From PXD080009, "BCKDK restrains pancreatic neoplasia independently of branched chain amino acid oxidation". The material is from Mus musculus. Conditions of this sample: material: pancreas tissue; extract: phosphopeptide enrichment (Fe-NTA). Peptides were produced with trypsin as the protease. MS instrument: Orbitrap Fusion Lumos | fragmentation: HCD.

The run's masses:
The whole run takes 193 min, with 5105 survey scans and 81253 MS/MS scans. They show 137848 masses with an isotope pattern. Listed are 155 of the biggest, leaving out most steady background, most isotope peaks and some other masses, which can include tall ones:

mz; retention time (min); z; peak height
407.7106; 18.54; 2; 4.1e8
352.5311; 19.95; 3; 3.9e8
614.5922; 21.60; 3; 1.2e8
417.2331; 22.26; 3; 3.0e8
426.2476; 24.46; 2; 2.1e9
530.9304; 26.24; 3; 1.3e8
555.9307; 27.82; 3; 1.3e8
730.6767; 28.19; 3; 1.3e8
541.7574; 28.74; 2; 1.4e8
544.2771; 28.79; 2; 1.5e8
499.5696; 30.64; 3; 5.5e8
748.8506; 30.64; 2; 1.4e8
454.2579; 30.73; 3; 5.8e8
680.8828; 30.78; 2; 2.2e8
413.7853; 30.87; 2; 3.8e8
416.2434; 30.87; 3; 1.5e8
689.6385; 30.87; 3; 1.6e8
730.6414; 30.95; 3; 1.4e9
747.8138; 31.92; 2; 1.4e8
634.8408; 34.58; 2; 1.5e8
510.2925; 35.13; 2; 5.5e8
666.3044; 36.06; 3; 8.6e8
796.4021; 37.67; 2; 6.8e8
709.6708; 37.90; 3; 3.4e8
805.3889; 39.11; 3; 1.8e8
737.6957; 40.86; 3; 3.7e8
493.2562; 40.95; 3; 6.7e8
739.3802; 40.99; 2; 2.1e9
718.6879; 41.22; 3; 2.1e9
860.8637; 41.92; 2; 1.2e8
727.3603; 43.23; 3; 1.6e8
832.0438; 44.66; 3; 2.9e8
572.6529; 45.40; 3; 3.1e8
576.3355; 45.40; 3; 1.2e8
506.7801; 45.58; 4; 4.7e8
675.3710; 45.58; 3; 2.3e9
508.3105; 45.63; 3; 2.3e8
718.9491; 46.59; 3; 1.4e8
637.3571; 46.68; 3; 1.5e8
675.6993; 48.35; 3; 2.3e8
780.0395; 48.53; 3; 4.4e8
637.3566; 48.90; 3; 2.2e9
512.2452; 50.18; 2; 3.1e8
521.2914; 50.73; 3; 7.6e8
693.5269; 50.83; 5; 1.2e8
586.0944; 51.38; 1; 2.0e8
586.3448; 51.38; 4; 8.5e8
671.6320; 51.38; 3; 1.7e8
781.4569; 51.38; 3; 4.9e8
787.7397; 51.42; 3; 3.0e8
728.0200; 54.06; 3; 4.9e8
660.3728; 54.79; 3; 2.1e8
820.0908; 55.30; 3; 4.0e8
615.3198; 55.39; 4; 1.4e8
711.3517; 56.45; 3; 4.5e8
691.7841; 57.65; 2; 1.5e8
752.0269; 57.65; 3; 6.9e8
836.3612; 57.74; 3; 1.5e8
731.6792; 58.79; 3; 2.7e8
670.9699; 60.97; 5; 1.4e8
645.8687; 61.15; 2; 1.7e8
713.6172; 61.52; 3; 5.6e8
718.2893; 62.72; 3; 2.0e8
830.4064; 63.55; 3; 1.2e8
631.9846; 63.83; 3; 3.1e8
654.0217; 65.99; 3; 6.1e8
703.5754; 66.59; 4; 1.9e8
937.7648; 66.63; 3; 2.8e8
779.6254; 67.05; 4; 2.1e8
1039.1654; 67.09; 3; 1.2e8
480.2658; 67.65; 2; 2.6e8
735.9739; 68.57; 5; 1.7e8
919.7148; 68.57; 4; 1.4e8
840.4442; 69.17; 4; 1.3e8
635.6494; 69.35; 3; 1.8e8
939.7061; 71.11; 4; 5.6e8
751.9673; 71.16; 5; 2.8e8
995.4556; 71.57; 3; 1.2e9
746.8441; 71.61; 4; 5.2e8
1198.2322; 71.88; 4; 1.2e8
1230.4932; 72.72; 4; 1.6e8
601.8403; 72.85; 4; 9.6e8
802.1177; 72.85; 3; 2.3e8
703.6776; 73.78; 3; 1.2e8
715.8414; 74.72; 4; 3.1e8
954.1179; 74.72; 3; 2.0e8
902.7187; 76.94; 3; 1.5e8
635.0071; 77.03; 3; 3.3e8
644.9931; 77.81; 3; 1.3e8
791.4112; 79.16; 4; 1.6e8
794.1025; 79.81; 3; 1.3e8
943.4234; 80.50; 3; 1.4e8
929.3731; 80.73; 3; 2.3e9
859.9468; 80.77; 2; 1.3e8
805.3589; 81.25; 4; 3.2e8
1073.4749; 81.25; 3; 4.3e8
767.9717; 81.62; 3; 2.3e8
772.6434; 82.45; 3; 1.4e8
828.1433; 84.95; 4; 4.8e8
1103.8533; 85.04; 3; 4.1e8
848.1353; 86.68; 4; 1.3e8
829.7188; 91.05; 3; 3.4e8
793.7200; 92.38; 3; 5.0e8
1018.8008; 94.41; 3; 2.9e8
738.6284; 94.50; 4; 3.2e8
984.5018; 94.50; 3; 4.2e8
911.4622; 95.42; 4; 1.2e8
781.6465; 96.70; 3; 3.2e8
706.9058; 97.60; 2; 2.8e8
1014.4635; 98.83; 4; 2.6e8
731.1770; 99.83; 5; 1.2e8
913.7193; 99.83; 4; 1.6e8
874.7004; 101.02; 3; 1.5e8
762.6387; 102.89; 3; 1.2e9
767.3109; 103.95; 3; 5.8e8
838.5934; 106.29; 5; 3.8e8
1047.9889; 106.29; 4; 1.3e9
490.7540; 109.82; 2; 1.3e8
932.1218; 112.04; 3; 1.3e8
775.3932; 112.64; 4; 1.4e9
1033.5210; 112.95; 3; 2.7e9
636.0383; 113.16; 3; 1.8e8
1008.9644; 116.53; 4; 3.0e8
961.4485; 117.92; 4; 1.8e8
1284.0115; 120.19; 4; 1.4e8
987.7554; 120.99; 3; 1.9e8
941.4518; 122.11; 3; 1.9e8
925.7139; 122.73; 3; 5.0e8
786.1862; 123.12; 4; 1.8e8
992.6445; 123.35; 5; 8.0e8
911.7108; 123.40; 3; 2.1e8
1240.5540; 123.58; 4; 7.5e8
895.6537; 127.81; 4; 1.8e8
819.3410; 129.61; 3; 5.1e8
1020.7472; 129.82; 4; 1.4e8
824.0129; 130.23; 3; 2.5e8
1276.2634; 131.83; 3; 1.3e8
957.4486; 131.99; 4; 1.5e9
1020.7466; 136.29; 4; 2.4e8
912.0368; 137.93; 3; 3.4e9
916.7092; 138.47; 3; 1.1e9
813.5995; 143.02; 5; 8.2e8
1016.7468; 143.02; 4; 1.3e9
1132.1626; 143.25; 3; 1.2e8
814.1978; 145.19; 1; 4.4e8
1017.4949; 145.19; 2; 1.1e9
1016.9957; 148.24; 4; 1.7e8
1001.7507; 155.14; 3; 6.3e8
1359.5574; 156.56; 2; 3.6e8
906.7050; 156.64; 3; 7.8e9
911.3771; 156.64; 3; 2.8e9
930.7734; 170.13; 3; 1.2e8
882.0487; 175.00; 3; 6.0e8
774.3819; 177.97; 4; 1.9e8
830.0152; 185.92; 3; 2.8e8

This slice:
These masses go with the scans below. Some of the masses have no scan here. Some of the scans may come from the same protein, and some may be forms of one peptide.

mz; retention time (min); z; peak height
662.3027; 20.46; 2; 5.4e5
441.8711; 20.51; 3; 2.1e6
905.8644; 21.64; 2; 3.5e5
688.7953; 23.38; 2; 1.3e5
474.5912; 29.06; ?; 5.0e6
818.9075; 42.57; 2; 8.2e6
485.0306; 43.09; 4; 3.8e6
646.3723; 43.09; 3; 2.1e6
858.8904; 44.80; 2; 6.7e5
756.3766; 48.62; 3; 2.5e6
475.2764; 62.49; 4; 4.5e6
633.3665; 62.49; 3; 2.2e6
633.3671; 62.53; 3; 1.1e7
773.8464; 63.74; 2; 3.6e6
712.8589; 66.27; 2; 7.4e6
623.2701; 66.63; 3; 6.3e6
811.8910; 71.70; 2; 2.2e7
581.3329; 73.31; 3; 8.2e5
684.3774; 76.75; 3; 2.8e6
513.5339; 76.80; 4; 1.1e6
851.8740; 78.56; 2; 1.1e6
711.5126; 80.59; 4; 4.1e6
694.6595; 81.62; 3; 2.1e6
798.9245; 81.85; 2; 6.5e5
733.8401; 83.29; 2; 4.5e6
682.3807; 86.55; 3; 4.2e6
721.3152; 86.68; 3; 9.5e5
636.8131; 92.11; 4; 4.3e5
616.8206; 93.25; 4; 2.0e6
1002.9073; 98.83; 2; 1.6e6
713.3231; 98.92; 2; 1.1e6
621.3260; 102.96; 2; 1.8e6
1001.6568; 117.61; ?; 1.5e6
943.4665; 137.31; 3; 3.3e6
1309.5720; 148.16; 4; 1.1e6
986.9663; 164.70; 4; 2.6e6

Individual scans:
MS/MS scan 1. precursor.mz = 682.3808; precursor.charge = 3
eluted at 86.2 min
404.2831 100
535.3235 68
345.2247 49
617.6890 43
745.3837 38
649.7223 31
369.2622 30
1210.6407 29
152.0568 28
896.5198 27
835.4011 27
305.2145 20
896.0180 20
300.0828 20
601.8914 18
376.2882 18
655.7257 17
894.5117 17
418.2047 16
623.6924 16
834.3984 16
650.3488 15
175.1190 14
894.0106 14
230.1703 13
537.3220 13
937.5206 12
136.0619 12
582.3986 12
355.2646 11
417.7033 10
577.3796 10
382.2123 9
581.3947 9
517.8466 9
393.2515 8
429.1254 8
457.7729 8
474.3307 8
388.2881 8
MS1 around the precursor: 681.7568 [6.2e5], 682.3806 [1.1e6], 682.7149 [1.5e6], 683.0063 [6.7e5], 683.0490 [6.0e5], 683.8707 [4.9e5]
Assignment: [+304.2071]-K[+304.2071]PLSVS[+79.9663]PSTDGLR (confidence 98%)
From: Isoform 5 of Sorbin and SH3 domain-containing protein 2 (Sorbs2, Q3UTJ2-5) (or a close relative)
Fragment assignments:
175.1190 → y1
305.2145 → whole tag
345.2247 → y3
369.2622 → b1++
474.3307 → b3++
517.8466 → b4++
601.8914 → b6-H3PO4++
649.7223 → p-H3PO4+++
745.3837 → y7
1210.6407 → y12-H3PO4

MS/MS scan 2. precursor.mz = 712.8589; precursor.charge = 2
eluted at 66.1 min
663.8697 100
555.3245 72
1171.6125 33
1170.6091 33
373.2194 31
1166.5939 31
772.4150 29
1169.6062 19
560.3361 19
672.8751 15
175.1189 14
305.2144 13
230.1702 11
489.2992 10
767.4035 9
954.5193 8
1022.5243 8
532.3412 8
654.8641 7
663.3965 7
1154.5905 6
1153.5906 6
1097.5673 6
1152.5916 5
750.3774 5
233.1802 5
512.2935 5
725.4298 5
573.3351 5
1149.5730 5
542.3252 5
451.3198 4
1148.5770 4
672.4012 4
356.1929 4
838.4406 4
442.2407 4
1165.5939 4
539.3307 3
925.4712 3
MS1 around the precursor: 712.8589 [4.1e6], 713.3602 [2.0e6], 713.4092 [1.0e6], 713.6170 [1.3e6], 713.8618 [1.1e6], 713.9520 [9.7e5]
Assignment: [+304.2071]-PSAPDLS[+79.9663]PTR (confidence 99%)
From: Isoform 5 of Sorbin and SH3 domain-containing protein 2 (Sorbs2, Q3UTJ2-5) (or a close relative)
Fragment assignments:
175.1189 → y1
305.2144 → whole tag
356.1929 → y3-NH3
373.2194 → y3
442.2407 → y4-H3PO4
489.2992 → b2
532.3412 → a3
542.3252 → b3-H2O
555.3245 → y5-H3PO4
560.3361 → b3
663.8697 → p-H3PO4++
767.4035 → y7-H3PO4
772.4150 → b5
838.4406 → y8-H3PO4
925.4712 → y9-H3PO4
954.5193 → b7-H3PO4

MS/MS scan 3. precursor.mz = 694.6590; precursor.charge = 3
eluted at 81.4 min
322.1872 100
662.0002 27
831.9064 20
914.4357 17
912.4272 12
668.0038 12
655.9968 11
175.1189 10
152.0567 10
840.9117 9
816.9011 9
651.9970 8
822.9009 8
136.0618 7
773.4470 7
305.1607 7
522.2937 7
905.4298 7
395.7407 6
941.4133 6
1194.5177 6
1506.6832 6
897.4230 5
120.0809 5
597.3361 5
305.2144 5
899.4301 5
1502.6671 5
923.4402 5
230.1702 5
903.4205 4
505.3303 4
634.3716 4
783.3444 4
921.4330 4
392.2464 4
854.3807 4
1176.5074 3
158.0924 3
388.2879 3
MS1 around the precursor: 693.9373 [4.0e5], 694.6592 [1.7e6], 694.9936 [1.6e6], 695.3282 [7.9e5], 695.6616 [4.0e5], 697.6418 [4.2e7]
Assignment: [+304.2071]-SLERPSS[+79.9663]SASMAGDFR (confidence 65%); else [+304.2071]-SLERPS[+79.9663]SSASMAGDFR (confidence 35%)
Positional isomers that this scan does not fully resolve.
From: Isoform 5 of Sorbin and SH3 domain-containing protein 2 (Sorbs2, Q3UTJ2-5) (or a close relative)
Fragment assignments for the leading candidate:
120.0809 → Imm-F
158.0924 → y1-NH3
175.1189 → y1
305.1607 → y2-NH3
305.2144 → whole tag
322.1872 → y2
392.2464 → b1
395.7407 → b4++
505.3303 → b2
522.2937 → b7-H3PO4++
634.3716 → b3
662.0002 → p-H3PO4+++
773.4470 → b4-NH3
783.3444 → y7
831.9064 → b14-H3PO4++
854.3807 → y8
941.4133 → y9
1194.5177 → y12-H3PO4

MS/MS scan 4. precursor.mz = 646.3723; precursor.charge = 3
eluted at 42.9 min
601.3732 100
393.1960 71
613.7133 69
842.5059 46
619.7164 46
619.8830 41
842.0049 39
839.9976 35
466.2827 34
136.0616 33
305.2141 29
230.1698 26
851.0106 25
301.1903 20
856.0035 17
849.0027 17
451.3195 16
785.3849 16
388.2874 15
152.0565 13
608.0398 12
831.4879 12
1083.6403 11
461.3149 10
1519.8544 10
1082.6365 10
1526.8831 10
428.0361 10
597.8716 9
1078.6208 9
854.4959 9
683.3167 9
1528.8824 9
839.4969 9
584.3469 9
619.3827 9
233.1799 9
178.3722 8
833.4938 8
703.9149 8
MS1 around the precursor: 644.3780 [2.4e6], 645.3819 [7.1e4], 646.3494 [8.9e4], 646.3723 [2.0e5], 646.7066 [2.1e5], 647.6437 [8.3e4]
Assignment: [+304.2071]-RGT[+79.9663]PEK[+304.2071]EK[+304.2071] (confidence 90%)
From: Isoform 5 of Sorbin and SH3 domain-containing protein 2 (Sorbs2, Q3UTJ2-5) (or a close relative)
Fragment assignments:
301.1903 → b3-H3PO4++
305.2141 → whole tag
451.3195 → y1
461.3149 → b1
601.3732 → b3-H3PO4
613.7133 → p-H3PO4+++
619.8830 → y5++

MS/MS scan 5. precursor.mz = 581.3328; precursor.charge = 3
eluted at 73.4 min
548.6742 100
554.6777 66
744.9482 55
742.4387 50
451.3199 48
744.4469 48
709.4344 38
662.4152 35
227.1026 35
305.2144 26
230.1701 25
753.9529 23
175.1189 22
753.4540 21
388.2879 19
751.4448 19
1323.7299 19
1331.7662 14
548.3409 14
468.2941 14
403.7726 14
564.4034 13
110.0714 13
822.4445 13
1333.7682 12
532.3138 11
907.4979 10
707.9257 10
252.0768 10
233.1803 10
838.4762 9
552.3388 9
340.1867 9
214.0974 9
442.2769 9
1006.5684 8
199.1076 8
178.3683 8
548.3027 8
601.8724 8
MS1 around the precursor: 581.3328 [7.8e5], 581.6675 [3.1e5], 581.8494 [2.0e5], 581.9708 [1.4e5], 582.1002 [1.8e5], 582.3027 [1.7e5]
Assignment: [+304.2071]-K[+304.2071]S[+79.9663]EPAVGPLR (confidence 99%)
From: Isoform 5 of Sorbin and SH3 domain-containing protein 2 (Sorbs2, Q3UTJ2-5) (or a close relative)
Fragment assignments:
175.1189 → y1
305.2144 → whole tag
403.7726 → b2-H3PO4++
442.2769 → y4
468.2941 → b3-H3PO4++
548.6742 → p-H3PO4+++
552.3388 → b5-H3PO4++
601.8724 → b6-H3PO4++
709.4344 → y7
838.4762 → y8
907.4979 → y9-H3PO4

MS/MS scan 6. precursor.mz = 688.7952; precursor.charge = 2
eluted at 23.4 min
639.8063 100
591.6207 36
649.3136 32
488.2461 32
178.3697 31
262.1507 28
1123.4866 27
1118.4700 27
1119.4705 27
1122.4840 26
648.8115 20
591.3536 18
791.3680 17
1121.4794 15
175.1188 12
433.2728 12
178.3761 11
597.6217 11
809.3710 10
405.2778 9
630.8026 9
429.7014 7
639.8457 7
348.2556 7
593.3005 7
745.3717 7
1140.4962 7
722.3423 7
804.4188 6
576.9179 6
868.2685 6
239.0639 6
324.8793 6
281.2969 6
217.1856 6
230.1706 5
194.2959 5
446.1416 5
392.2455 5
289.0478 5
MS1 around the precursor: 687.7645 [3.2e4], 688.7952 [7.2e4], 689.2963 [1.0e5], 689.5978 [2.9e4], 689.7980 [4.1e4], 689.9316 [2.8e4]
Assignment: [+304.2071]-QC[+57.0215]ES[+79.9663]PESR (confidence 99%)
From: Centriolar coiled-coil protein of 110 kDa (Ccp110, Q7TSH4)
Fragment assignments:
175.1188 → y1
262.1507 → y2
405.2778 → a1
433.2728 → b1
488.2461 → y4
593.3005 → b2
639.8063 → p-H3PO4++
722.3423 → b3
791.3680 → b4-H3PO4

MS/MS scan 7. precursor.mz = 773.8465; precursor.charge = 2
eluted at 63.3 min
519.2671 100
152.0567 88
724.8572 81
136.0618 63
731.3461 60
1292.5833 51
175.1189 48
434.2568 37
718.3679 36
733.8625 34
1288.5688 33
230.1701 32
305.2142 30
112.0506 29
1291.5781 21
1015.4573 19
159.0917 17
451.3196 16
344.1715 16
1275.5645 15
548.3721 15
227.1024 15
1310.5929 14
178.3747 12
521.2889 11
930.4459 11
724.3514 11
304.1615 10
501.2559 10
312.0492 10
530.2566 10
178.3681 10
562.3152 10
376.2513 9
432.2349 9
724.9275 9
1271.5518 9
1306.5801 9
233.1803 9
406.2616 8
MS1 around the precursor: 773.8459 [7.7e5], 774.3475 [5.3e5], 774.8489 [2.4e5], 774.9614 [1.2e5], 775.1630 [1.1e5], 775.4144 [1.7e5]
Assignment: [+304.2071]-ESQS[+79.9663]PDSAWR (confidence 99%)
From: a variant or close relative of Isoform 5 of Sorbin and SH3 domain-containing protein 2 (Sorbs2, Q3UTJ2-5)
Fragment assignments:
159.0917 → Imm-W
175.1189 → y1
305.2142 → whole tag
344.1715 → y2-NH3
406.2616 → a1
432.2349 → y3
434.2568 → b1
501.2559 → y4-H2O
519.2671 → y4
521.2889 → b2
718.3679 → b4-H3PO4
724.8572 → p-H3PO4++
731.3461 → y6
930.4459 → b6-H3PO4
1015.4573 → y9-H3PO4

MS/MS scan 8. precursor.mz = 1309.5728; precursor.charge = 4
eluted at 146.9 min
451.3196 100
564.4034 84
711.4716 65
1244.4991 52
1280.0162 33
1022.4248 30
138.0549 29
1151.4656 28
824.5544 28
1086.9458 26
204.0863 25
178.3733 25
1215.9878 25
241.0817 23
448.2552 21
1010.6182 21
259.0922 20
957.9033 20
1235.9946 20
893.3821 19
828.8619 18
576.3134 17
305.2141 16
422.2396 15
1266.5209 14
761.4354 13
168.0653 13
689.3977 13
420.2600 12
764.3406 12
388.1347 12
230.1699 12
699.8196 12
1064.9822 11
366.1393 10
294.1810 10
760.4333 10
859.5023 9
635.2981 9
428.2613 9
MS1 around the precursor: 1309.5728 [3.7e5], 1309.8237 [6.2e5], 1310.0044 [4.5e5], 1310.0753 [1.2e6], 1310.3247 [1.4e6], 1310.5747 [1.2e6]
Assignment: [+304.2071]-RYEEEEEEEEEEEEEEGAPGPPVQLAVDDS[+79.9663]S[+79.9663]DEGELFLK[+304.2071] (confidence 90%)
From: Protein KRI1 homolog (Kri1, F6WIU1)
Fragment assignments:
241.0817 → int(EE-H2O)
259.0922 → int(EE)
294.1810 → int(PPV)
305.2141 → whole tag
388.1347 → int(EEE)
422.2396 → int(PPVQ)
448.2552 → int(PGPPV)
451.3196 → y1
564.4034 → y2
576.3134 → int(PGPPVQ)
635.2981 → b7++
699.8196 → b8++
711.4716 → y3
764.3406 → b9++
824.5544 → y4
828.8619 → b10++
893.3821 → b11++
957.9033 → b12++
1010.6182 → y6
1022.4248 → b13++
1086.9458 → b14++
1151.4656 → b15++
1215.9878 → b16++
1235.9946 → b17-NH3++
1244.4991 → b17++
1280.0162 → b18++

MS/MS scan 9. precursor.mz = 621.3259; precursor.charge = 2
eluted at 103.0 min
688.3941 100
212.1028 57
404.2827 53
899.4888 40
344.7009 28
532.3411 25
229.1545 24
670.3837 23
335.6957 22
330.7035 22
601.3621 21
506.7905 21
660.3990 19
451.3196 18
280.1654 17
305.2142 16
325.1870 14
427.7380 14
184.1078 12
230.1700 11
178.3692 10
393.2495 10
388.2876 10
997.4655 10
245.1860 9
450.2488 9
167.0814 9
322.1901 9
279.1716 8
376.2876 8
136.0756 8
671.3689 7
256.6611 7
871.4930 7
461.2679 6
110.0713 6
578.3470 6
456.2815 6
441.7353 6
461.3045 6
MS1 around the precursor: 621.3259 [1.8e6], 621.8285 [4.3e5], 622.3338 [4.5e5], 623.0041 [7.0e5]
Assignment: [+304.2071]-VQSS[+79.9663]PNLL (confidence 50%); else [+304.2071]-VQS[+79.9663]SPNLL (confidence 45%)
Positional isomers that this scan does not fully resolve.
From: Isoform 5 of Sorbin and SH3 domain-containing protein 2 (Sorbs2, Q3UTJ2-5) (or a close relative)
Fragment assignments for the leading candidate:
245.1860 → y2
305.2142 → whole tag
325.1870 → int(PNL)
376.2876 → a1
404.2827 → b1
456.2815 → y4
532.3411 → b2
601.3621 → b3-H2O
688.3941 → b4-H3PO4
899.4888 → b6-H3PO4
997.4655 → b6

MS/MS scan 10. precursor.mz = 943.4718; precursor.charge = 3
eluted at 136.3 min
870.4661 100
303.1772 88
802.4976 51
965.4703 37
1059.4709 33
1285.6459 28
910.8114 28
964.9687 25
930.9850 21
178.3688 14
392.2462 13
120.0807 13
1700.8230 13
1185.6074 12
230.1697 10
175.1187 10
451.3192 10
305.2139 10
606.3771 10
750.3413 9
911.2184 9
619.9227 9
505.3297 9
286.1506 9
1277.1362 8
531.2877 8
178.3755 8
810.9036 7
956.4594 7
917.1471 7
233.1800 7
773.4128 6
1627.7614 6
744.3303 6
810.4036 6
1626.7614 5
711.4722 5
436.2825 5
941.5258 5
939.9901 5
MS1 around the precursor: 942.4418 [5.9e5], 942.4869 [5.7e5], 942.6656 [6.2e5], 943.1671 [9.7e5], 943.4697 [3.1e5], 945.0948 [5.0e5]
Assignment: [+304.2071]-SITIT[+79.9663]PPDRYDSLDPLELDQR (confidence 99%)
From: RAC-beta serine/threonine-protein kinase (Akt2, Q60823)
Fragment assignments:
175.1187 → y1
286.1506 → y2-NH3
303.1772 → y2
305.2139 → whole tag
392.2462 → b1
505.3297 → b2
531.2877 → y4
606.3771 → b3
744.3303 → int(PPDRYD)
773.4128 → y6
802.4976 → b5-H3PO4
810.4036 → y13++
810.9036 → y13++ M+1
870.4661 → y7
910.8114 → p-H3PO4+++
930.9850 → b14-H3PO4++
956.4594 → y16-NH3++
964.9687 → y16++
965.4703 → y16++ M+1
1185.6074 → y10
1626.7614 → b11-NH3
1627.7614 → b11-NH3 M+1

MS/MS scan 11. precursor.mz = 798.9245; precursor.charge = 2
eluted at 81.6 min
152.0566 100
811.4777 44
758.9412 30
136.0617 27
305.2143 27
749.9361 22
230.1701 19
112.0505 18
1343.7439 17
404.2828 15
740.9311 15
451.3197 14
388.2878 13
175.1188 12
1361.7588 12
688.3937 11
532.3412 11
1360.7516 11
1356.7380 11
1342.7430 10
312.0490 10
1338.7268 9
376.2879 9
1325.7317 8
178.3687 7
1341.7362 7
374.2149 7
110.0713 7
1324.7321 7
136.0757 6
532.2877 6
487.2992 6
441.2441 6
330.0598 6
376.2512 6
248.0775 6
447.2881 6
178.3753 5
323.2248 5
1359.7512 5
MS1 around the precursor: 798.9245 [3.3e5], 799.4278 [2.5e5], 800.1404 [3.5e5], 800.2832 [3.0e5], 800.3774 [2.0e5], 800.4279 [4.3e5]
Assignment: [+304.2071]-VQSS[+79.9663]PNLLAAGR (confidence 90%); else [+304.2071]-VQS[+79.9663]SPNLLAAGR (confidence 10%)
Positional isomers that this scan does not fully resolve.
From: Isoform 5 of Sorbin and SH3 domain-containing protein 2 (Sorbs2, Q3UTJ2-5) (or a close relative)
Fragment assignments for the leading candidate:
175.1188 → y1
305.2143 → whole tag
374.2149 → y4
376.2879 → a1
404.2828 → b1
487.2992 → y5
532.3412 → b2
688.3937 → b4-H3PO4
749.9361 → p-H3PO4++
811.4777 → y8

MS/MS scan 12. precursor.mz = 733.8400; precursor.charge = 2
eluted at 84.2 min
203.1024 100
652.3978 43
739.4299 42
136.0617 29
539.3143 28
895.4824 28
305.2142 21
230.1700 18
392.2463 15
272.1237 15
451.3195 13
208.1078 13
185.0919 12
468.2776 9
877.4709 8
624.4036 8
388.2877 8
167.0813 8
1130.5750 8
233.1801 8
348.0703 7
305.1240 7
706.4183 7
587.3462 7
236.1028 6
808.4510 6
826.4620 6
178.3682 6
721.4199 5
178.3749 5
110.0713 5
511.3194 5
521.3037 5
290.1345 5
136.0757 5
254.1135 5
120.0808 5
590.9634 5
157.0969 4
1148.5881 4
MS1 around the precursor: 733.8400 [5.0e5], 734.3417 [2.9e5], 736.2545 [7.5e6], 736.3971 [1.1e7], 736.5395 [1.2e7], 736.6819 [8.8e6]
Assignment: [+304.2071]-SFISSS[+79.9663]PSSPS (confidence 80%); else [+304.2071]-SFISSSPSS[+79.9663]PS (confidence 15%)
Positional isomers that this scan does not fully resolve.
From: Isoform 5 of Sorbin and SH3 domain-containing protein 2 (Sorbs2, Q3UTJ2-5) (or a close relative)
Fragment assignments for the leading candidate:
120.0808 → Imm-F
185.0919 → y2-H2O
203.1024 → y2
272.1237 → y3-H2O
290.1345 → y3
305.2142 → whole tag
392.2463 → b1
511.3194 → a2
521.3037 → b2-H2O
539.3143 → b2
624.4036 → a3
652.3978 → b3
721.4199 → b4-H2O
739.4299 → b4
808.4510 → b5-H2O
826.4620 → b5
895.4824 → b6-H3PO4

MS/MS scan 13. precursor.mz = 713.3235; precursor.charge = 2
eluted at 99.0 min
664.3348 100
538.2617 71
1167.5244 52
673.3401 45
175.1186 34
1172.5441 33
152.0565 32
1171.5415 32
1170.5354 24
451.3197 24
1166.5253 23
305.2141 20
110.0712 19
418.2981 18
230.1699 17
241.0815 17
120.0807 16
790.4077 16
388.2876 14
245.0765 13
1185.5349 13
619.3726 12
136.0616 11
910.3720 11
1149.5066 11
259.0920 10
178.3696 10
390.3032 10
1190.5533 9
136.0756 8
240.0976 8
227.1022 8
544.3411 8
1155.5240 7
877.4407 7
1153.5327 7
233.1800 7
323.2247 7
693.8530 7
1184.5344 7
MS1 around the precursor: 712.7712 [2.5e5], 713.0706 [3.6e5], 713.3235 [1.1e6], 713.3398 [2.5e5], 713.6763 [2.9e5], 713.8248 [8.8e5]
Assignment: [+304.2071]-LGS[+79.9663]MDSFER (confidence 99%)
From: Isoform 2 of TBC1 domain family member 4 (Tbc1d4, Q8BYJ6-2) (or a close relative)
Fragment assignments:
120.0807 → Imm-F
175.1186 → y1
305.2141 → whole tag
390.3032 → a1
418.2981 → b1
538.2617 → y4
544.3411 → b3-H3PO4
664.3348 → p-H3PO4++
790.4077 → b5-H3PO4
877.4407 → b6-H3PO4
910.3720 → y8-H3PO4
1153.5327 → b8-H3PO4

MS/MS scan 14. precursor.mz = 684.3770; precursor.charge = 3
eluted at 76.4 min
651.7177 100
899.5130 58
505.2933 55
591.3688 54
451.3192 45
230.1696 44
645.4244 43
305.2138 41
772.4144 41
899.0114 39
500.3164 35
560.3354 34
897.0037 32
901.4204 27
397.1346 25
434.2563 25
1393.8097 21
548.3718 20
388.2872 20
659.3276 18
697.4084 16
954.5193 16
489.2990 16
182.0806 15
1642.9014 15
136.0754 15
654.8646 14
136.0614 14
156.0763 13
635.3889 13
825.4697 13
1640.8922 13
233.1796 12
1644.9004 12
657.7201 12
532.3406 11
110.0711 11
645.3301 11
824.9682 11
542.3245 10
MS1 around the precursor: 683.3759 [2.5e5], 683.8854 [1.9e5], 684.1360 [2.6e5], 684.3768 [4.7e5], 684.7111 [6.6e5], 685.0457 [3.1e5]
Relative to scan 2, the neutral mass is about 626.41 Da heavier. Recurring here: that scan's b2, b3 and b5.
Assignment: [+304.2071]-PSAPDLS[+79.9663]PTRPPK[+304.2071] (confidence 99%)
From: Isoform 5 of Sorbin and SH3 domain-containing protein 2 (Sorbs2, Q3UTJ2-5)
Fragment assignments:
305.2138 → whole tag
451.3192 → y1
489.2990 → b2
500.3164 → y6++
532.3406 → a3
542.3245 → b3-H2O
548.3718 → y2
560.3354 → b3
591.3688 → y8-H3PO4++
645.4244 → y3
651.7177 → p-H3PO4+++
654.8646 → b10-H3PO4++
697.4084 → y10-H3PO4++
772.4144 → b5
954.5193 → b7-H3PO4
1393.8097 → y10-H3PO4

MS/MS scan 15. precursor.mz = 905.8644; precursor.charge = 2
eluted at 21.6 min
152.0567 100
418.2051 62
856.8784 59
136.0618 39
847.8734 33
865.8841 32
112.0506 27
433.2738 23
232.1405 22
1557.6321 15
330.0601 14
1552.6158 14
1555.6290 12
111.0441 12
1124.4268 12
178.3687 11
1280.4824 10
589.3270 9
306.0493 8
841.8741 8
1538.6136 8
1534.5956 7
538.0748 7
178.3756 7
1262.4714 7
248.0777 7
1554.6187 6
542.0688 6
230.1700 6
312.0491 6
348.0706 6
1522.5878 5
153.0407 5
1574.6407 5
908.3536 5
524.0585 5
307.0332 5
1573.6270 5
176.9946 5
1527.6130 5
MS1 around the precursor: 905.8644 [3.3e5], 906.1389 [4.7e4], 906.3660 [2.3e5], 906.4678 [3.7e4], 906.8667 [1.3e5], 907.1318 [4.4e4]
Assignment: [+304.2071]-QSS[+79.9663]SEQC[+57.0215]SDGEGR (confidence 65%); else [+304.2071]-QS[+79.9663]SSEQC[+57.0215]SDGEGR (confidence 30%)
Positional isomers that this scan does not fully resolve.
From: Isoform 2 of TBC1 domain family member 4 (Tbc1d4, Q8BYJ6-2)
Fragment assignments for the leading candidate:
232.1405 → y2
418.2051 → y4
433.2738 → b1
589.3270 → b3-H3PO4
856.8784 → p-H3PO4++
908.3536 → y8
1124.4268 → y10
1280.4824 → y12-H3PO4

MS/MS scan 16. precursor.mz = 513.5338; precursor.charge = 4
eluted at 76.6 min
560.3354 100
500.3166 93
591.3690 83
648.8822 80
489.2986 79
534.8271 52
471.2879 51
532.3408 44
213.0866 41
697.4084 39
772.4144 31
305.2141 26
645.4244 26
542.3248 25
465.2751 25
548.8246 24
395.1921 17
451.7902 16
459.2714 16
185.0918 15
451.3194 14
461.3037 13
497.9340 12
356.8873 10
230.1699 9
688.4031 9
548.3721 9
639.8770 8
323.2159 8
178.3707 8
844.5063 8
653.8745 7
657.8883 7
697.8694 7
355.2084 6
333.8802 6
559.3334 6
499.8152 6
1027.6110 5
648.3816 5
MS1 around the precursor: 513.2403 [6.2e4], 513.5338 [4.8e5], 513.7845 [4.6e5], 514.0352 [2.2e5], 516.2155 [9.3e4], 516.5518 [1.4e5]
Same neutral mass as scan 14, at another charge and at about the same time. Shared peaks include that scan's b2, b3, b5, y1, y2, y3 and y6++.
Assignment: [+304.2071]-PSAPDLS[+79.9663]PTRPPK[+304.2071] (confidence 99%)
From: Isoform 5 of Sorbin and SH3 domain-containing protein 2 (Sorbs2, Q3UTJ2-5)
Fragment assignments:
185.0918 → int(PD-CO)
213.0866 → int(PD)
305.2141 → whole tag
323.2159 → y3++
333.8802 → y6+++
355.2084 → int(PTR)
451.3194 → y1
451.7902 → y5++
461.3037 → a2
471.2879 → b2-H2O
489.2986 → b2
497.9340 → y10+++
500.3166 → y6++
532.3408 → a3
534.8271 → y7-H3PO4++
542.3248 → b3-H2O
548.3721 → y2
560.3354 → b3
591.3690 → y8-H3PO4++
645.4244 → y3
648.8822 → y9-H3PO4++
697.4084 → y10-H3PO4++
697.8694 → y9++
772.4144 → b5

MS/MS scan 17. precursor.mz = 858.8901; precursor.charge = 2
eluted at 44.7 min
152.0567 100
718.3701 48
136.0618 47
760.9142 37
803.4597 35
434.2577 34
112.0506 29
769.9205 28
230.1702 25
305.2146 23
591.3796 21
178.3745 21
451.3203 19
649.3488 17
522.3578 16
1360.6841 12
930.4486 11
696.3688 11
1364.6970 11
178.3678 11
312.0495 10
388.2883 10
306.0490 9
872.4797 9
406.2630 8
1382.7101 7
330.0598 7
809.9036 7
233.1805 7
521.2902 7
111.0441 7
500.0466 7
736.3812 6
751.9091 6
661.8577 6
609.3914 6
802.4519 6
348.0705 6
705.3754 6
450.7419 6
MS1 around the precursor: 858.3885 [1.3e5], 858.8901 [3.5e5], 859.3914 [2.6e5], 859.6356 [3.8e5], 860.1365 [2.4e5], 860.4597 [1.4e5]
Assignment: [+304.2071]-ESQS[+79.9663]PDS[+79.9663]AK[+304.2071] (confidence 99%)
From: Isoform 5 of Sorbin and SH3 domain-containing protein 2 (Sorbs2, Q3UTJ2-5) (or a close relative)
Fragment assignments:
305.2146 → whole tag
406.2630 → a1
434.2577 → b1
451.3203 → y1
521.2902 → b2
522.3578 → y2
591.3796 → y3-H3PO4
649.3488 → b3
718.3701 → b4-H3PO4
803.4597 → y5-H3PO4
809.9036 → p-H3PO4++
930.4486 → b6-H3PO4

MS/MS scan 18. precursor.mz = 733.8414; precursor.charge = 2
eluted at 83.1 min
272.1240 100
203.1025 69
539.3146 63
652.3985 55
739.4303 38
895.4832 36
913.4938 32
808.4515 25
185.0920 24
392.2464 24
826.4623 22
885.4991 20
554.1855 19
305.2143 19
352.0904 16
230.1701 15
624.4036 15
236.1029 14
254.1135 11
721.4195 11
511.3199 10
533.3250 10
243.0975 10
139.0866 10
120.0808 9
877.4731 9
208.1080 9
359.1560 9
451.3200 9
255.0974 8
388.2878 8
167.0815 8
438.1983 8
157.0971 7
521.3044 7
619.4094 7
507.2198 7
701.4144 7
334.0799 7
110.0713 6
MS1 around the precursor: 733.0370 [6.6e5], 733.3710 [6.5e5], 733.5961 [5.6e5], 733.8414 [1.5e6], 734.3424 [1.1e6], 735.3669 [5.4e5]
Assignment: [+304.2071]-SFISSSPSS[+79.9663]PS (confidence 98%)
From: Isoform 5 of Sorbin and SH3 domain-containing protein 2 (Sorbs2, Q3UTJ2-5) (or a close relative)
Fragment assignments:
120.0808 → Imm-F
185.0920 → y2-H2O
203.1025 → y2
272.1240 → y3-H3PO4
305.2143 → whole tag
352.0904 → y3-H2O
359.1560 → y4-H3PO4
392.2464 → b1
511.3199 → a2
521.3044 → b2-H2O
539.3146 → b2
554.1855 → y5
624.4036 → a3
652.3985 → b3
721.4195 → b4-H2O
739.4303 → b4
808.4515 → b5-H2O
826.4623 → b5
885.4991 → a6
895.4832 → b6-H2O
913.4938 → b6

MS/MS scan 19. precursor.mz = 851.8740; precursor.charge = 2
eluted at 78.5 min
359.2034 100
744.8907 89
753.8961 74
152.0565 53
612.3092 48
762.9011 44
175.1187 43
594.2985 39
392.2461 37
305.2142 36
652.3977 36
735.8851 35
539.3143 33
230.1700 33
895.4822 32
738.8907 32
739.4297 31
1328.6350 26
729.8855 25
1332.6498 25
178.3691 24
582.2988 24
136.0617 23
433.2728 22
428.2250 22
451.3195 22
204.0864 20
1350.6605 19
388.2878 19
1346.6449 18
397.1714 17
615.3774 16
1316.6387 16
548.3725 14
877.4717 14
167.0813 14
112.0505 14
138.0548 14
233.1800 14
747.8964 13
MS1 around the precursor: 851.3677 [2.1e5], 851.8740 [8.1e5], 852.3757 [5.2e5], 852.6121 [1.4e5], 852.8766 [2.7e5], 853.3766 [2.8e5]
Against scan 18, the neutral mass is about 236.07 Da heavier. The peaks in common include scan 18's b1, b2, b3 and b4.
Assignment: [+304.2071]-SFISSS[+79.9663]PSS[+79.9663]PSR (confidence 75%); else [+304.2071]-SFISS[+79.9663]SPSS[+79.9663]PSR (confidence 15%)
Positional isomers that this scan does not fully resolve.
From: Isoform 5 of Sorbin and SH3 domain-containing protein 2 (Sorbs2, Q3UTJ2-5) (or a close relative)
Fragment assignments for the leading candidate:
175.1187 → y1
305.2142 → whole tag
359.2034 → y3
392.2461 → b1
428.2250 → y4-H3PO4
539.3143 → b2
612.3092 → y6-H3PO4
652.3977 → b3
739.4297 → b4
895.4822 → b6-H3PO4

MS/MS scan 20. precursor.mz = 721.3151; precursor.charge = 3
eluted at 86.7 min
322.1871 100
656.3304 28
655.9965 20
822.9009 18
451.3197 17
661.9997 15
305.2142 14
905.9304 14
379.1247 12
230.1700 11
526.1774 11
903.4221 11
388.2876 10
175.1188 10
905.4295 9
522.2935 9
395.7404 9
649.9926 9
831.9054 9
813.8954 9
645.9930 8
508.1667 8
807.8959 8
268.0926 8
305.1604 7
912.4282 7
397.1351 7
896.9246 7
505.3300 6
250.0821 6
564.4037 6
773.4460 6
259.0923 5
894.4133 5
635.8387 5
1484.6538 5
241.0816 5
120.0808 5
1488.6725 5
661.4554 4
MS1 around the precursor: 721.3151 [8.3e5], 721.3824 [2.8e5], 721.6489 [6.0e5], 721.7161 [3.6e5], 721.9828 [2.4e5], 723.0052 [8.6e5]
Assignment: [+304.2071]-SLERPSS[+79.9663]SAS[+79.9663]MAGDFR (confidence 30%); else [+304.2071]-SLERPSS[+79.9663]S[+79.9663]ASMAGDFR (confidence 25%); else [+304.2071]-SLERPS[+79.9663]SSAS[+79.9663]MAGDFR (confidence 15%); else [+304.2071]-SLERPS[+79.9663]SS[+79.9663]ASMAGDFR (confidence 10%); else another sequence or form (confidence 20%)
Positional isomers that this scan does not fully resolve.
From: Isoform 5 of Sorbin and SH3 domain-containing protein 2 (Sorbs2, Q3UTJ2-5) (or a close relative)
Fragment assignments for the leading candidate:
120.0808 → Imm-F
175.1188 → y1
305.1604 → y2-NH3
305.2142 → whole tag
322.1871 → y2
395.7404 → b4++
505.3300 → b2
522.2935 → b7-H3PO4++
773.4460 → b4-NH3

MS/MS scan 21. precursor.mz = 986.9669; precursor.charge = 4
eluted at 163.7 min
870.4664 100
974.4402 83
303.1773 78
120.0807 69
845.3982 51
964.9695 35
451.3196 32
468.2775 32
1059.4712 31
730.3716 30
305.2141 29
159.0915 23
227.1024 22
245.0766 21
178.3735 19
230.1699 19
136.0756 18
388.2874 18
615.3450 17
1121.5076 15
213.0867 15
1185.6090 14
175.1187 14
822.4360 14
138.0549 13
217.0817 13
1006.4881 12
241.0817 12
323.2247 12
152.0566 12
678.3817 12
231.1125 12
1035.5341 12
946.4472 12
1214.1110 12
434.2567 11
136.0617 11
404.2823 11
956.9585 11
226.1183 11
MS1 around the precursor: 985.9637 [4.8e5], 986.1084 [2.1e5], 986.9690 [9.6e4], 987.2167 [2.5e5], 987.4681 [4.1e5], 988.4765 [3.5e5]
Against scan 10, this peptide measures about 1116.44 Da heavier. Recurring here: that scan's y1, y2, y7, y10 and y16++.
Assignment: [+304.2071]-YFDDEFTAQSITIT[+79.9663]PPDRYDSLDPLELDQR (confidence 80%); else another sequence or form (confidence 20%)
From: RAC-beta serine/threonine-protein kinase (Akt2, Q60823), if the peptide is right
Fragment assignments:
120.0807 → Imm-F
136.0756 → Imm-Y
175.1187 → y1
213.0867 → int(PD)
217.0817 → int(DE-CO)
245.0766 → int(DE)
303.1773 → y2
305.2141 → whole tag
468.2775 → b1
615.3450 → b2
730.3716 → b3
845.3982 → b4
870.4664 → y7
946.4472 → a5
964.9695 → y16++
974.4402 → b5
1006.4881 → y17-H3PO4++
1121.5076 → b6
1185.6090 → y10

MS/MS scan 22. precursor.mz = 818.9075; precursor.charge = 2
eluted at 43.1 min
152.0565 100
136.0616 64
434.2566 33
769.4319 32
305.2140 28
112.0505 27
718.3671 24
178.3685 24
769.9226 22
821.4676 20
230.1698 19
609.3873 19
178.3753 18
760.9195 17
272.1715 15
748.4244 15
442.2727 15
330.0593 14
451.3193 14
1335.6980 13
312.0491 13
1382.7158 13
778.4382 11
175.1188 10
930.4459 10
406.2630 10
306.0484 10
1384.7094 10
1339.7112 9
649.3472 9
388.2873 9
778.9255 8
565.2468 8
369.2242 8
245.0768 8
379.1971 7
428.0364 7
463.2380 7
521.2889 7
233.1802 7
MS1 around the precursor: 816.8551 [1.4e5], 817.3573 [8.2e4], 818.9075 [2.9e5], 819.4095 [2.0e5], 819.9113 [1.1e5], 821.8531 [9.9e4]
Against scan 17, the neutral mass is about 79.97 Da lighter. Shared peaks include scan 17's b1, b2, b3 and y1.
Assignment: [+304.2071]-ESQS[+79.9663]PDSAK[+304.2071] (confidence 99%)
From: Isoform 5 of Sorbin and SH3 domain-containing protein 2 (Sorbs2, Q3UTJ2-5) (or a close relative)
Fragment assignments:
305.2140 → whole tag
406.2630 → a1
434.2566 → b1
451.3193 → y1
521.2889 → b2
609.3873 → y3
649.3472 → b3
718.3671 → b4-H3PO4
769.9226 → p-H3PO4++
821.4676 → y5
930.4459 → b6-H3PO4

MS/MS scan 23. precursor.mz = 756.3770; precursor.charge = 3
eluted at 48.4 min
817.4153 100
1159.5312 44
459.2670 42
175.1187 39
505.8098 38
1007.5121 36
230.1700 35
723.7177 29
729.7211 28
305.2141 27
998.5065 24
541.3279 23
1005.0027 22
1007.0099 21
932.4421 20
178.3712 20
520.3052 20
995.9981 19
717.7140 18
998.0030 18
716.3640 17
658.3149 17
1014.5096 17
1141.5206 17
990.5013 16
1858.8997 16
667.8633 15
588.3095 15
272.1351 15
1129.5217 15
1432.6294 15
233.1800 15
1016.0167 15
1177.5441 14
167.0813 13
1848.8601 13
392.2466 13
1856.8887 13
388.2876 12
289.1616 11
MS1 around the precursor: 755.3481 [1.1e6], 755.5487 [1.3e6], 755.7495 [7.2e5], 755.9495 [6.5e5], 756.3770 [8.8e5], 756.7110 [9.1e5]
Assignment: [+304.2071]-K[+304.2071]GTDASS[+79.9663]DTQEAVNR (confidence 70%); else [+304.2071]-K[+304.2071]GTDAS[+79.9663]SDTQEAVNR (confidence 25%)
Positional isomers that this scan does not fully resolve.
From: DNA-directed RNA polymerase I subunit RPA34 (Polr1g, Q76KJ5)
Fragment assignments for the leading candidate:
175.1187 → y1
272.1351 → y2-NH3
289.1616 → y2
305.2141 → whole tag
459.2670 → y4
505.8098 → b4++
541.3279 → b5++
588.3095 → y5
716.3640 → y6
723.7177 → p-H3PO4+++
817.4153 → y7
932.4421 → y8
1159.5312 → y11-H3PO4
1432.6294 → y14-H3PO4

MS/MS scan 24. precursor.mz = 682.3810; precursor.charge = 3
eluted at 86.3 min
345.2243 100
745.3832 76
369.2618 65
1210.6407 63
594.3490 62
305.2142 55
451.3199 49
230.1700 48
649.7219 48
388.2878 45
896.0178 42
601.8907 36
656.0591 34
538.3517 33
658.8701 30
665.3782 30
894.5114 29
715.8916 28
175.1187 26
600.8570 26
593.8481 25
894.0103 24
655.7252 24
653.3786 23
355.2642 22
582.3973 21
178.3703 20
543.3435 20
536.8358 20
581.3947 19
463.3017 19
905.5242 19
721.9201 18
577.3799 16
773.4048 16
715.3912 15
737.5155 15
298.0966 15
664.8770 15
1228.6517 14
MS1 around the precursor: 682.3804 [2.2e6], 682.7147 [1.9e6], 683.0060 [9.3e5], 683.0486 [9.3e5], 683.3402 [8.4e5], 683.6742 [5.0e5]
The same precursor as scan 1 and at about the same time. The peaks in common include that scan's b1++, y1, y3 and y7.
Assignment: [+304.2071]-K[+304.2071]PLSVS[+79.9663]PSTDGLR (confidence 80%); else [+304.2071]-K[+304.2071]PLS[+79.9663]VSPSTDGLR (confidence 10%)
Positional isomers that this scan does not fully resolve.
From: Isoform 5 of Sorbin and SH3 domain-containing protein 2 (Sorbs2, Q3UTJ2-5) (or a close relative)
Fragment assignments for the leading candidate:
175.1187 → y1
305.2142 → whole tag
345.2243 → y3
369.2618 → b1++
601.8907 → b6-H3PO4++
649.7219 → p-H3PO4+++
737.5155 → b1
745.3832 → y7
1210.6407 → y12-H3PO4

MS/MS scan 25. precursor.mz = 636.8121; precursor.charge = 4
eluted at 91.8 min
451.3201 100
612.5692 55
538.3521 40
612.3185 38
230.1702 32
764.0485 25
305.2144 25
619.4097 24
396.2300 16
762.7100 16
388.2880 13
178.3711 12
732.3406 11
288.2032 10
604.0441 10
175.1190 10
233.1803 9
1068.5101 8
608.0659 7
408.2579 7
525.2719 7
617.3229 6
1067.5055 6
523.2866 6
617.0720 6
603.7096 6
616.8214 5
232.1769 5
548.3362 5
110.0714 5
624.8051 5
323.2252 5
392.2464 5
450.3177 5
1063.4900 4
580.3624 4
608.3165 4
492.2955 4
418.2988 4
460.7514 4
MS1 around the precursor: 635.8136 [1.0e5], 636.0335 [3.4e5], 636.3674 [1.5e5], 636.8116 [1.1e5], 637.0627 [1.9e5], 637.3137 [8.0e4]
Assignment: [+304.2071]-MK[+304.2071]DTDS[+79.9663]EEEIREAFR (confidence 50%); else [+304.2071]-MK[+304.2071]DT[+79.9663]DSEEEIREAFR (confidence 40%)
Positional isomers that this scan does not fully resolve.
From: Calmodulin-1 (Calm1, P0DP26) (or a close relative)
Fragment assignments for the leading candidate:
175.1190 → y1
305.2144 → whole tag
396.2300 → y6++
408.2579 → a1
460.7514 → y7++
492.2955 → b3++
525.2719 → y8++
612.3185 → p-H3PO4++++
612.5692 → p-H3PO4++++ M+1
732.3406 → y12-H3PO4++
1067.5055 → b12-H2O++

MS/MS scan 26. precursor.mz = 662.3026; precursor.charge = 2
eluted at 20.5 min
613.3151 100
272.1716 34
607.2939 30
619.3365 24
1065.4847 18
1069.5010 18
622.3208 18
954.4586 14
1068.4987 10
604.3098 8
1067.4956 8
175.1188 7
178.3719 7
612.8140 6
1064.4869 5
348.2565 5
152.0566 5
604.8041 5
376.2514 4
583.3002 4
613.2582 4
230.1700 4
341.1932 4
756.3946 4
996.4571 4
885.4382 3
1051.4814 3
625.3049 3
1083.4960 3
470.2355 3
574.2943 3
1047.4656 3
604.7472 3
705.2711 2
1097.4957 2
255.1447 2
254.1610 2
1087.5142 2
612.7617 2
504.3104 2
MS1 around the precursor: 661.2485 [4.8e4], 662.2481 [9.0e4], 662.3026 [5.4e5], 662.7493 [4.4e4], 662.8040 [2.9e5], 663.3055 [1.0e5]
Assignment: [+304.2071]-AQDHES[+79.9663]PR (confidence 99%)
From: Isoform 5 of Sorbin and SH3 domain-containing protein 2 (Sorbs2, Q3UTJ2-5) (or a close relative)
Fragment assignments:
175.1188 → y1
254.1610 → y2-H2O
255.1447 → y2-NH3
272.1716 → y2
341.1932 → y3-H3PO4
348.2565 → a1
376.2514 → b1
470.2355 → y4-H3PO4
504.3104 → b2
607.2939 → y5-H3PO4
613.3151 → p-H3PO4++
619.3365 → b3
705.2711 → y5
756.3946 → b4
885.4382 → b5
954.4586 → b6-H3PO4

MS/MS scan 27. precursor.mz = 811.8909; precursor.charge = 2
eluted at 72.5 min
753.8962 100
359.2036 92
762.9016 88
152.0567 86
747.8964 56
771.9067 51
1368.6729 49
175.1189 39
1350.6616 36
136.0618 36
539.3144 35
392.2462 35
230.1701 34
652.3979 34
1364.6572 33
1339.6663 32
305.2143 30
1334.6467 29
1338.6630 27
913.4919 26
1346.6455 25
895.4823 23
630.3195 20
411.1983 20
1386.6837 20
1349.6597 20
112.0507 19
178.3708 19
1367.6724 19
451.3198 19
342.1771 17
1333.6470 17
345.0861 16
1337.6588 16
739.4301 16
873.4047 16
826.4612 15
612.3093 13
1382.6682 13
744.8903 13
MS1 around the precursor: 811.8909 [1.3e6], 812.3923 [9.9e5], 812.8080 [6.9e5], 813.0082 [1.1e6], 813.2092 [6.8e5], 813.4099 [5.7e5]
Against scan 18, the neutral mass is about 156.10 Da heavier. The peaks in common include that scan's b1, b2, b3, b4, b5 and b6. Moved by the same mass: scan 18's y2 to 359.2036 (y3 here).
Assignment: [+304.2071]-SFISSSPSS[+79.9663]PSR (confidence 65%); else [+304.2071]-SFISSS[+79.9663]PSSPSR (confidence 25%); else [+304.2071]-SFISSSPS[+79.9663]SPSR (confidence 10%)
Positional isomers that this scan does not fully resolve.
From: Isoform 5 of Sorbin and SH3 domain-containing protein 2 (Sorbs2, Q3UTJ2-5) (or a close relative)
Fragment assignments for the leading candidate:
175.1189 → y1
305.2143 → whole tag
342.1771 → y3-NH3
359.2036 → y3
392.2462 → b1
539.3144 → b2
612.3093 → y6-H3PO4
652.3979 → b3
739.4301 → b4
762.9016 → p-H3PO4++
826.4612 → b5
873.4047 → y9-H3PO4
895.4823 → b6-H2O
913.4919 → b6

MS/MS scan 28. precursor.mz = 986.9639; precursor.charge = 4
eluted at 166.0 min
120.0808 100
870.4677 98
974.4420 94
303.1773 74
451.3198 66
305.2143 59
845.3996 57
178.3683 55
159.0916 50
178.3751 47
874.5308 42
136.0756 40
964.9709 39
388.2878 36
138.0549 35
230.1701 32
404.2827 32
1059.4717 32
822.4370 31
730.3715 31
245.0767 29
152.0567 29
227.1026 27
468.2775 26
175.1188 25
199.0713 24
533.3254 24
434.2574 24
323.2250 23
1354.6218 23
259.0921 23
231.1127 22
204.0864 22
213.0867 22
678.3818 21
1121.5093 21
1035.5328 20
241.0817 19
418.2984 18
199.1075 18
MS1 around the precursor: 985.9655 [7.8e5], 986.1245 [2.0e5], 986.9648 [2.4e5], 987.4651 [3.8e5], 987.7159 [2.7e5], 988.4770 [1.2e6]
Assignment: [+304.2071]-YFDDEFTAQSITIT[+79.9663]PPDRYDSLDPLELDQR (confidence 35%); else [+304.2071]-YFDDEFTAQS[+79.9663]ITITPPDRYDSLDPLELDQR (confidence 25%); else [+304.2071]-YFDDEFT[+79.9663]AQSITITPPDRYDSLDPLELDQR (confidence 15%); else [+304.2071]-YFDDEFTAQSIT[+79.9663]ITPPDRYDSLDPLELDQR (confidence 10%); else another sequence or form (confidence 15%)
Positional isomers that this scan does not fully resolve.
From: RAC-beta serine/threonine-protein kinase (Akt2, Q60823)
Fragment assignments for the leading candidate:
120.0808 → Imm-F
136.0756 → Imm-Y
175.1188 → y1
213.0867 → int(PD)
245.0767 → int(DE)
303.1773 → y2
305.2143 → whole tag
468.2775 → b1
730.3715 → b3
845.3996 → b4
870.4677 → y7
964.9709 → y16++
974.4420 → b5
1121.5093 → b6

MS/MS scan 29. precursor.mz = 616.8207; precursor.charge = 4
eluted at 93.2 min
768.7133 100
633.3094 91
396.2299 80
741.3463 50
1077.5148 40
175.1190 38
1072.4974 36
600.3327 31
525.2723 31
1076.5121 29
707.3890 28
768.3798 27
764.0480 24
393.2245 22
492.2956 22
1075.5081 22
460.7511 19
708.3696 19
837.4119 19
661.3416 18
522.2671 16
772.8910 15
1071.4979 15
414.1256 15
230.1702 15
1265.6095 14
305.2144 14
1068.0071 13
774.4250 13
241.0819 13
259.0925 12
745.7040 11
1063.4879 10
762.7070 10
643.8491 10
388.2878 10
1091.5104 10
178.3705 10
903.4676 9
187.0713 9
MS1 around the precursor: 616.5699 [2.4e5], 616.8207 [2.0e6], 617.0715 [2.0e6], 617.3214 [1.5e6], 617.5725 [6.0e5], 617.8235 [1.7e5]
Assignment: [+304.2071]-MK[+304.2071]DTDSEEEIREAFR (confidence 99%)
From: Calmodulin-1 (Calm1, P0DP26) (or a close relative)
Fragment assignments:
175.1190 → y1
241.0819 → int(EE-H2O)
259.0925 → int(EE)
305.2144 → whole tag
393.2245 → y3
396.2299 → y6++
460.7511 → y7++
492.2956 → b3++
522.2671 → y4
525.2723 → y8++
600.3327 → b5++
633.3094 → y10++
643.8491 → b6++
661.3416 → y5-NH3
708.3696 → b7++
741.3463 → y12++
764.0480 → b14+++
772.8910 → b8++
774.4250 → y6-NH3
837.4119 → b9++
903.4676 → y7-NH3
1265.6095 → y10

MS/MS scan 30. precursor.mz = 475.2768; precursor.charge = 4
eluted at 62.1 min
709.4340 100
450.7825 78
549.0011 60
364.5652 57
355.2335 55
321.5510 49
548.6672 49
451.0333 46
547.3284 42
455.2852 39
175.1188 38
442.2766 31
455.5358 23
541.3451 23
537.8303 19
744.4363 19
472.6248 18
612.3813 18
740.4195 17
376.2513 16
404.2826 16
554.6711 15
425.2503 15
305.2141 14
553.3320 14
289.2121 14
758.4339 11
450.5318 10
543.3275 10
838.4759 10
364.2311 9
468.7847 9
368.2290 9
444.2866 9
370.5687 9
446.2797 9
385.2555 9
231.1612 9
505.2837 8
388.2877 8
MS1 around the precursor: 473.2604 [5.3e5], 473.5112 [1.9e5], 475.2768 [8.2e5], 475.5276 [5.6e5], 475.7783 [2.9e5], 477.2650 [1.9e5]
Relative to scan 5, the neutral mass is about 156.10 Da heavier. Recurring here: scan 5's y1, y4, y7 and y8.
Assignment: [+304.2071]-RK[+304.2071]S[+79.9663]EPAVGPLR (confidence 99%)
From: Isoform 5 of Sorbin and SH3 domain-containing protein 2 (Sorbs2, Q3UTJ2-5) (or a close relative)
Fragment assignments:
175.1188 → y1
231.1612 → b1++
305.2141 → whole tag
368.2290 → y3-NH3
385.2555 → y3
425.2503 → y4-NH3
442.2766 → y4
450.7825 → p-H3PO4++++
451.0333 → p-H3PO4++++ M+1
505.2837 → b8+++
541.3451 → y5
612.3813 → y6
709.4340 → y7
838.4759 → y8

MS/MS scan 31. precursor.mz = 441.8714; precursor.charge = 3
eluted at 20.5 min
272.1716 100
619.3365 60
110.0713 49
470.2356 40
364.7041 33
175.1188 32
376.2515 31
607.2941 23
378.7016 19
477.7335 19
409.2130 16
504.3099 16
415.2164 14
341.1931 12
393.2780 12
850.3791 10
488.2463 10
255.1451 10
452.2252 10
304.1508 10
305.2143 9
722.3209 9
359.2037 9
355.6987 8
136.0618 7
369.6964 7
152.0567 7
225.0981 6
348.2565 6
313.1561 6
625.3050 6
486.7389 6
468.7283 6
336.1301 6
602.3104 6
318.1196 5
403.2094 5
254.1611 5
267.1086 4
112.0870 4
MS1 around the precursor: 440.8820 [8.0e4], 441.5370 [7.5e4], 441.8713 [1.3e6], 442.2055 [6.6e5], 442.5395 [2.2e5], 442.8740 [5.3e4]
The same neutral mass as scan 26, in a different charge state and at about the same time. Shared peaks include that scan's b1, b2, b3, y1 and y2.
Assignment: [+304.2071]-AQDHES[+79.9663]PR (confidence 99%)
From: Isoform 5 of Sorbin and SH3 domain-containing protein 2 (Sorbs2, Q3UTJ2-5) (or a close relative)
Fragment assignments:
110.0713 → Imm-H
112.0870 → Imm-R-NH3
175.1188 → y1
254.1611 → y2-H2O
255.1451 → y2-NH3
267.1086 → int(HE)
272.1716 → y2
304.1508 → y5-H3PO4++
305.2143 → whole tag
341.1931 → y3-H3PO4
348.2565 → a1
369.6964 → b4-H2O++
376.2515 → b1
378.7016 → b4++
409.2130 → p-H3PO4+++
470.2356 → y4-H3PO4
477.7335 → b6-H3PO4++
504.3099 → b2
602.3104 → b3-NH3
607.2941 → y5-H3PO4
619.3365 → b3
722.3209 → y6-H3PO4
850.3791 → y7-H3PO4

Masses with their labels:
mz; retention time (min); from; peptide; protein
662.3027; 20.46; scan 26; [+304.2071]-AQDHES[+79.9663]PR; Sorbs2 (or a close relative)
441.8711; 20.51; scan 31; [+304.2071]-AQDHES[+79.9663]PR; Sorbs2 (or a close relative)
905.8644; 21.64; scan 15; [+304.2071]-QSS[+79.9663]SEQC[+57.0215]SDGEGR (site uncertain); Tbc1d4
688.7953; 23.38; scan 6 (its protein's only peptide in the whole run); [+304.2071]-QC[+57.0215]ES[+79.9663]PESR; Ccp110 (rests on one peptide)
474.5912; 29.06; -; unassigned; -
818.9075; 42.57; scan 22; [+304.2071]-ESQS[+79.9663]PDSAK[+304.2071]; Sorbs2 (or a close relative)
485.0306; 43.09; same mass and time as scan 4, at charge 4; [+304.2071]-RGT[+79.9663]PEK[+304.2071]EK[+304.2071]; Sorbs2 (or a close relative)
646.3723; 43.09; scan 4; [+304.2071]-RGT[+79.9663]PEK[+304.2071]EK[+304.2071]; Sorbs2 (or a close relative)
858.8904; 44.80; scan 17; [+304.2071]-ESQS[+79.9663]PDS[+79.9663]AK[+304.2071]; Sorbs2 (or a close relative)
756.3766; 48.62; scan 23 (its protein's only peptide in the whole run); [+304.2071]-K[+304.2071]GTDASS[+79.9663]DTQEAVNR (site uncertain); Polr1g (rests on one peptide)
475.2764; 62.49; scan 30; [+304.2071]-RK[+304.2071]S[+79.9663]EPAVGPLR; Sorbs2 (or a close relative)
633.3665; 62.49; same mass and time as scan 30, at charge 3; [+304.2071]-RK[+304.2071]S[+79.9663]EPAVGPLR; Sorbs2 (or a close relative)
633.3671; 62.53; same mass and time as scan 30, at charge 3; [+304.2071]-RK[+304.2071]S[+79.9663]EPAVGPLR; Sorbs2 (or a close relative)
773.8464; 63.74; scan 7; [+304.2071]-ESQS[+79.9663]PDSAWR; a variant or close relative of Sorbs2
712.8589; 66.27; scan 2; [+304.2071]-PSAPDLS[+79.9663]PTR; Sorbs2 (or a close relative)
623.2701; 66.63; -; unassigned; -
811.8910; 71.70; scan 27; [+304.2071]-SFISSSPSS[+79.9663]PSR (site uncertain); Sorbs2 (or a close relative)
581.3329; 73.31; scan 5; [+304.2071]-K[+304.2071]S[+79.9663]EPAVGPLR; Sorbs2 (or a close relative)
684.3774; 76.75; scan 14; [+304.2071]-PSAPDLS[+79.9663]PTRPPK[+304.2071]; Sorbs2
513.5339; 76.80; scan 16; [+304.2071]-PSAPDLS[+79.9663]PTRPPK[+304.2071]; Sorbs2
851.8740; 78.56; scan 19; [+304.2071]-SFISSS[+79.9663]PSS[+79.9663]PSR (site uncertain); Sorbs2 (or a close relative)
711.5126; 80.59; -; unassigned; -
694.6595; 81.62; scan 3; [+304.2071]-SLERPSS[+79.9663]SASMAGDFR (site uncertain); Sorbs2 (or a close relative)
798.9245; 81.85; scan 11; [+304.2071]-VQSS[+79.9663]PNLLAAGR (site uncertain); Sorbs2 (or a close relative)
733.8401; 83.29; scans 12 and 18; [+304.2071]-SFISSSPSS[+79.9663]PS; Sorbs2 (or a close relative)
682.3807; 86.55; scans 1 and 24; [+304.2071]-K[+304.2071]PLSVS[+79.9663]PSTDGLR; Sorbs2 (or a close relative)
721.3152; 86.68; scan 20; [+304.2071]-SLERPSS[+79.9663]SAS[+79.9663]MAGDFR (site uncertain); Sorbs2 (or a close relative)
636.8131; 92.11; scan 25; [+304.2071]-MK[+304.2071]DTDS[+79.9663]EEEIREAFR (site uncertain); Calm1 (or a close relative)
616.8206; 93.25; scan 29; [+304.2071]-MK[+304.2071]DTDSEEEIREAFR; Calm1 (or a close relative)
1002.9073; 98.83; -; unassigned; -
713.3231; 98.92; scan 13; [+304.2071]-LGS[+79.9663]MDSFER; Tbc1d4 (or a close relative)
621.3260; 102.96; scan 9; [+304.2071]-VQSS[+79.9663]PNLL (site uncertain); Sorbs2 (or a close relative)
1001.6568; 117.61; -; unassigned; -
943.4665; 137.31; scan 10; [+304.2071]-SITIT[+79.9663]PPDRYDSLDPLELDQR; Akt2
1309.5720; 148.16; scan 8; [+304.2071]-RYEEEEEEEEEEEEEEGAPGPPVQLAVDDS[+79.9663]S[+79.9663]DEGELFLK[+304.2071]; Kri1
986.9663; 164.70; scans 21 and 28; [+304.2071]-YFDDEFTAQSITIT[+79.9663]PPDRYDSLDPLELDQR (uncertain); Akt2, if the peptide is right

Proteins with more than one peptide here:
- Scans 1, 2, 3, 4, 5, 7, 9, 11, 12, 14, 16, 17, 18, 19, 20, 22, 24, 26, 27, 30 and 31: 14 peptides of Isoform 5 of Sorbin and SH3 domain-containing protein 2 (Sorbs2, Q3UTJ2-5) or of its close relatives.
- Scans 10 and 28: 2 peptides of RAC-beta serine/threonine-protein kinase (Akt2, Q60823). These scans cover residues 438-467 of its 481 residues. Scan 21 may belong here too.
- Scans 13 and 15: 2 peptides of Isoform 2 of TBC1 domain family member 4 (Tbc1d4, Q8BYJ6-2). These scans cover residues 593-601 and 678-690 of its 810 residues. 1 of the peptides could also come from a close relative.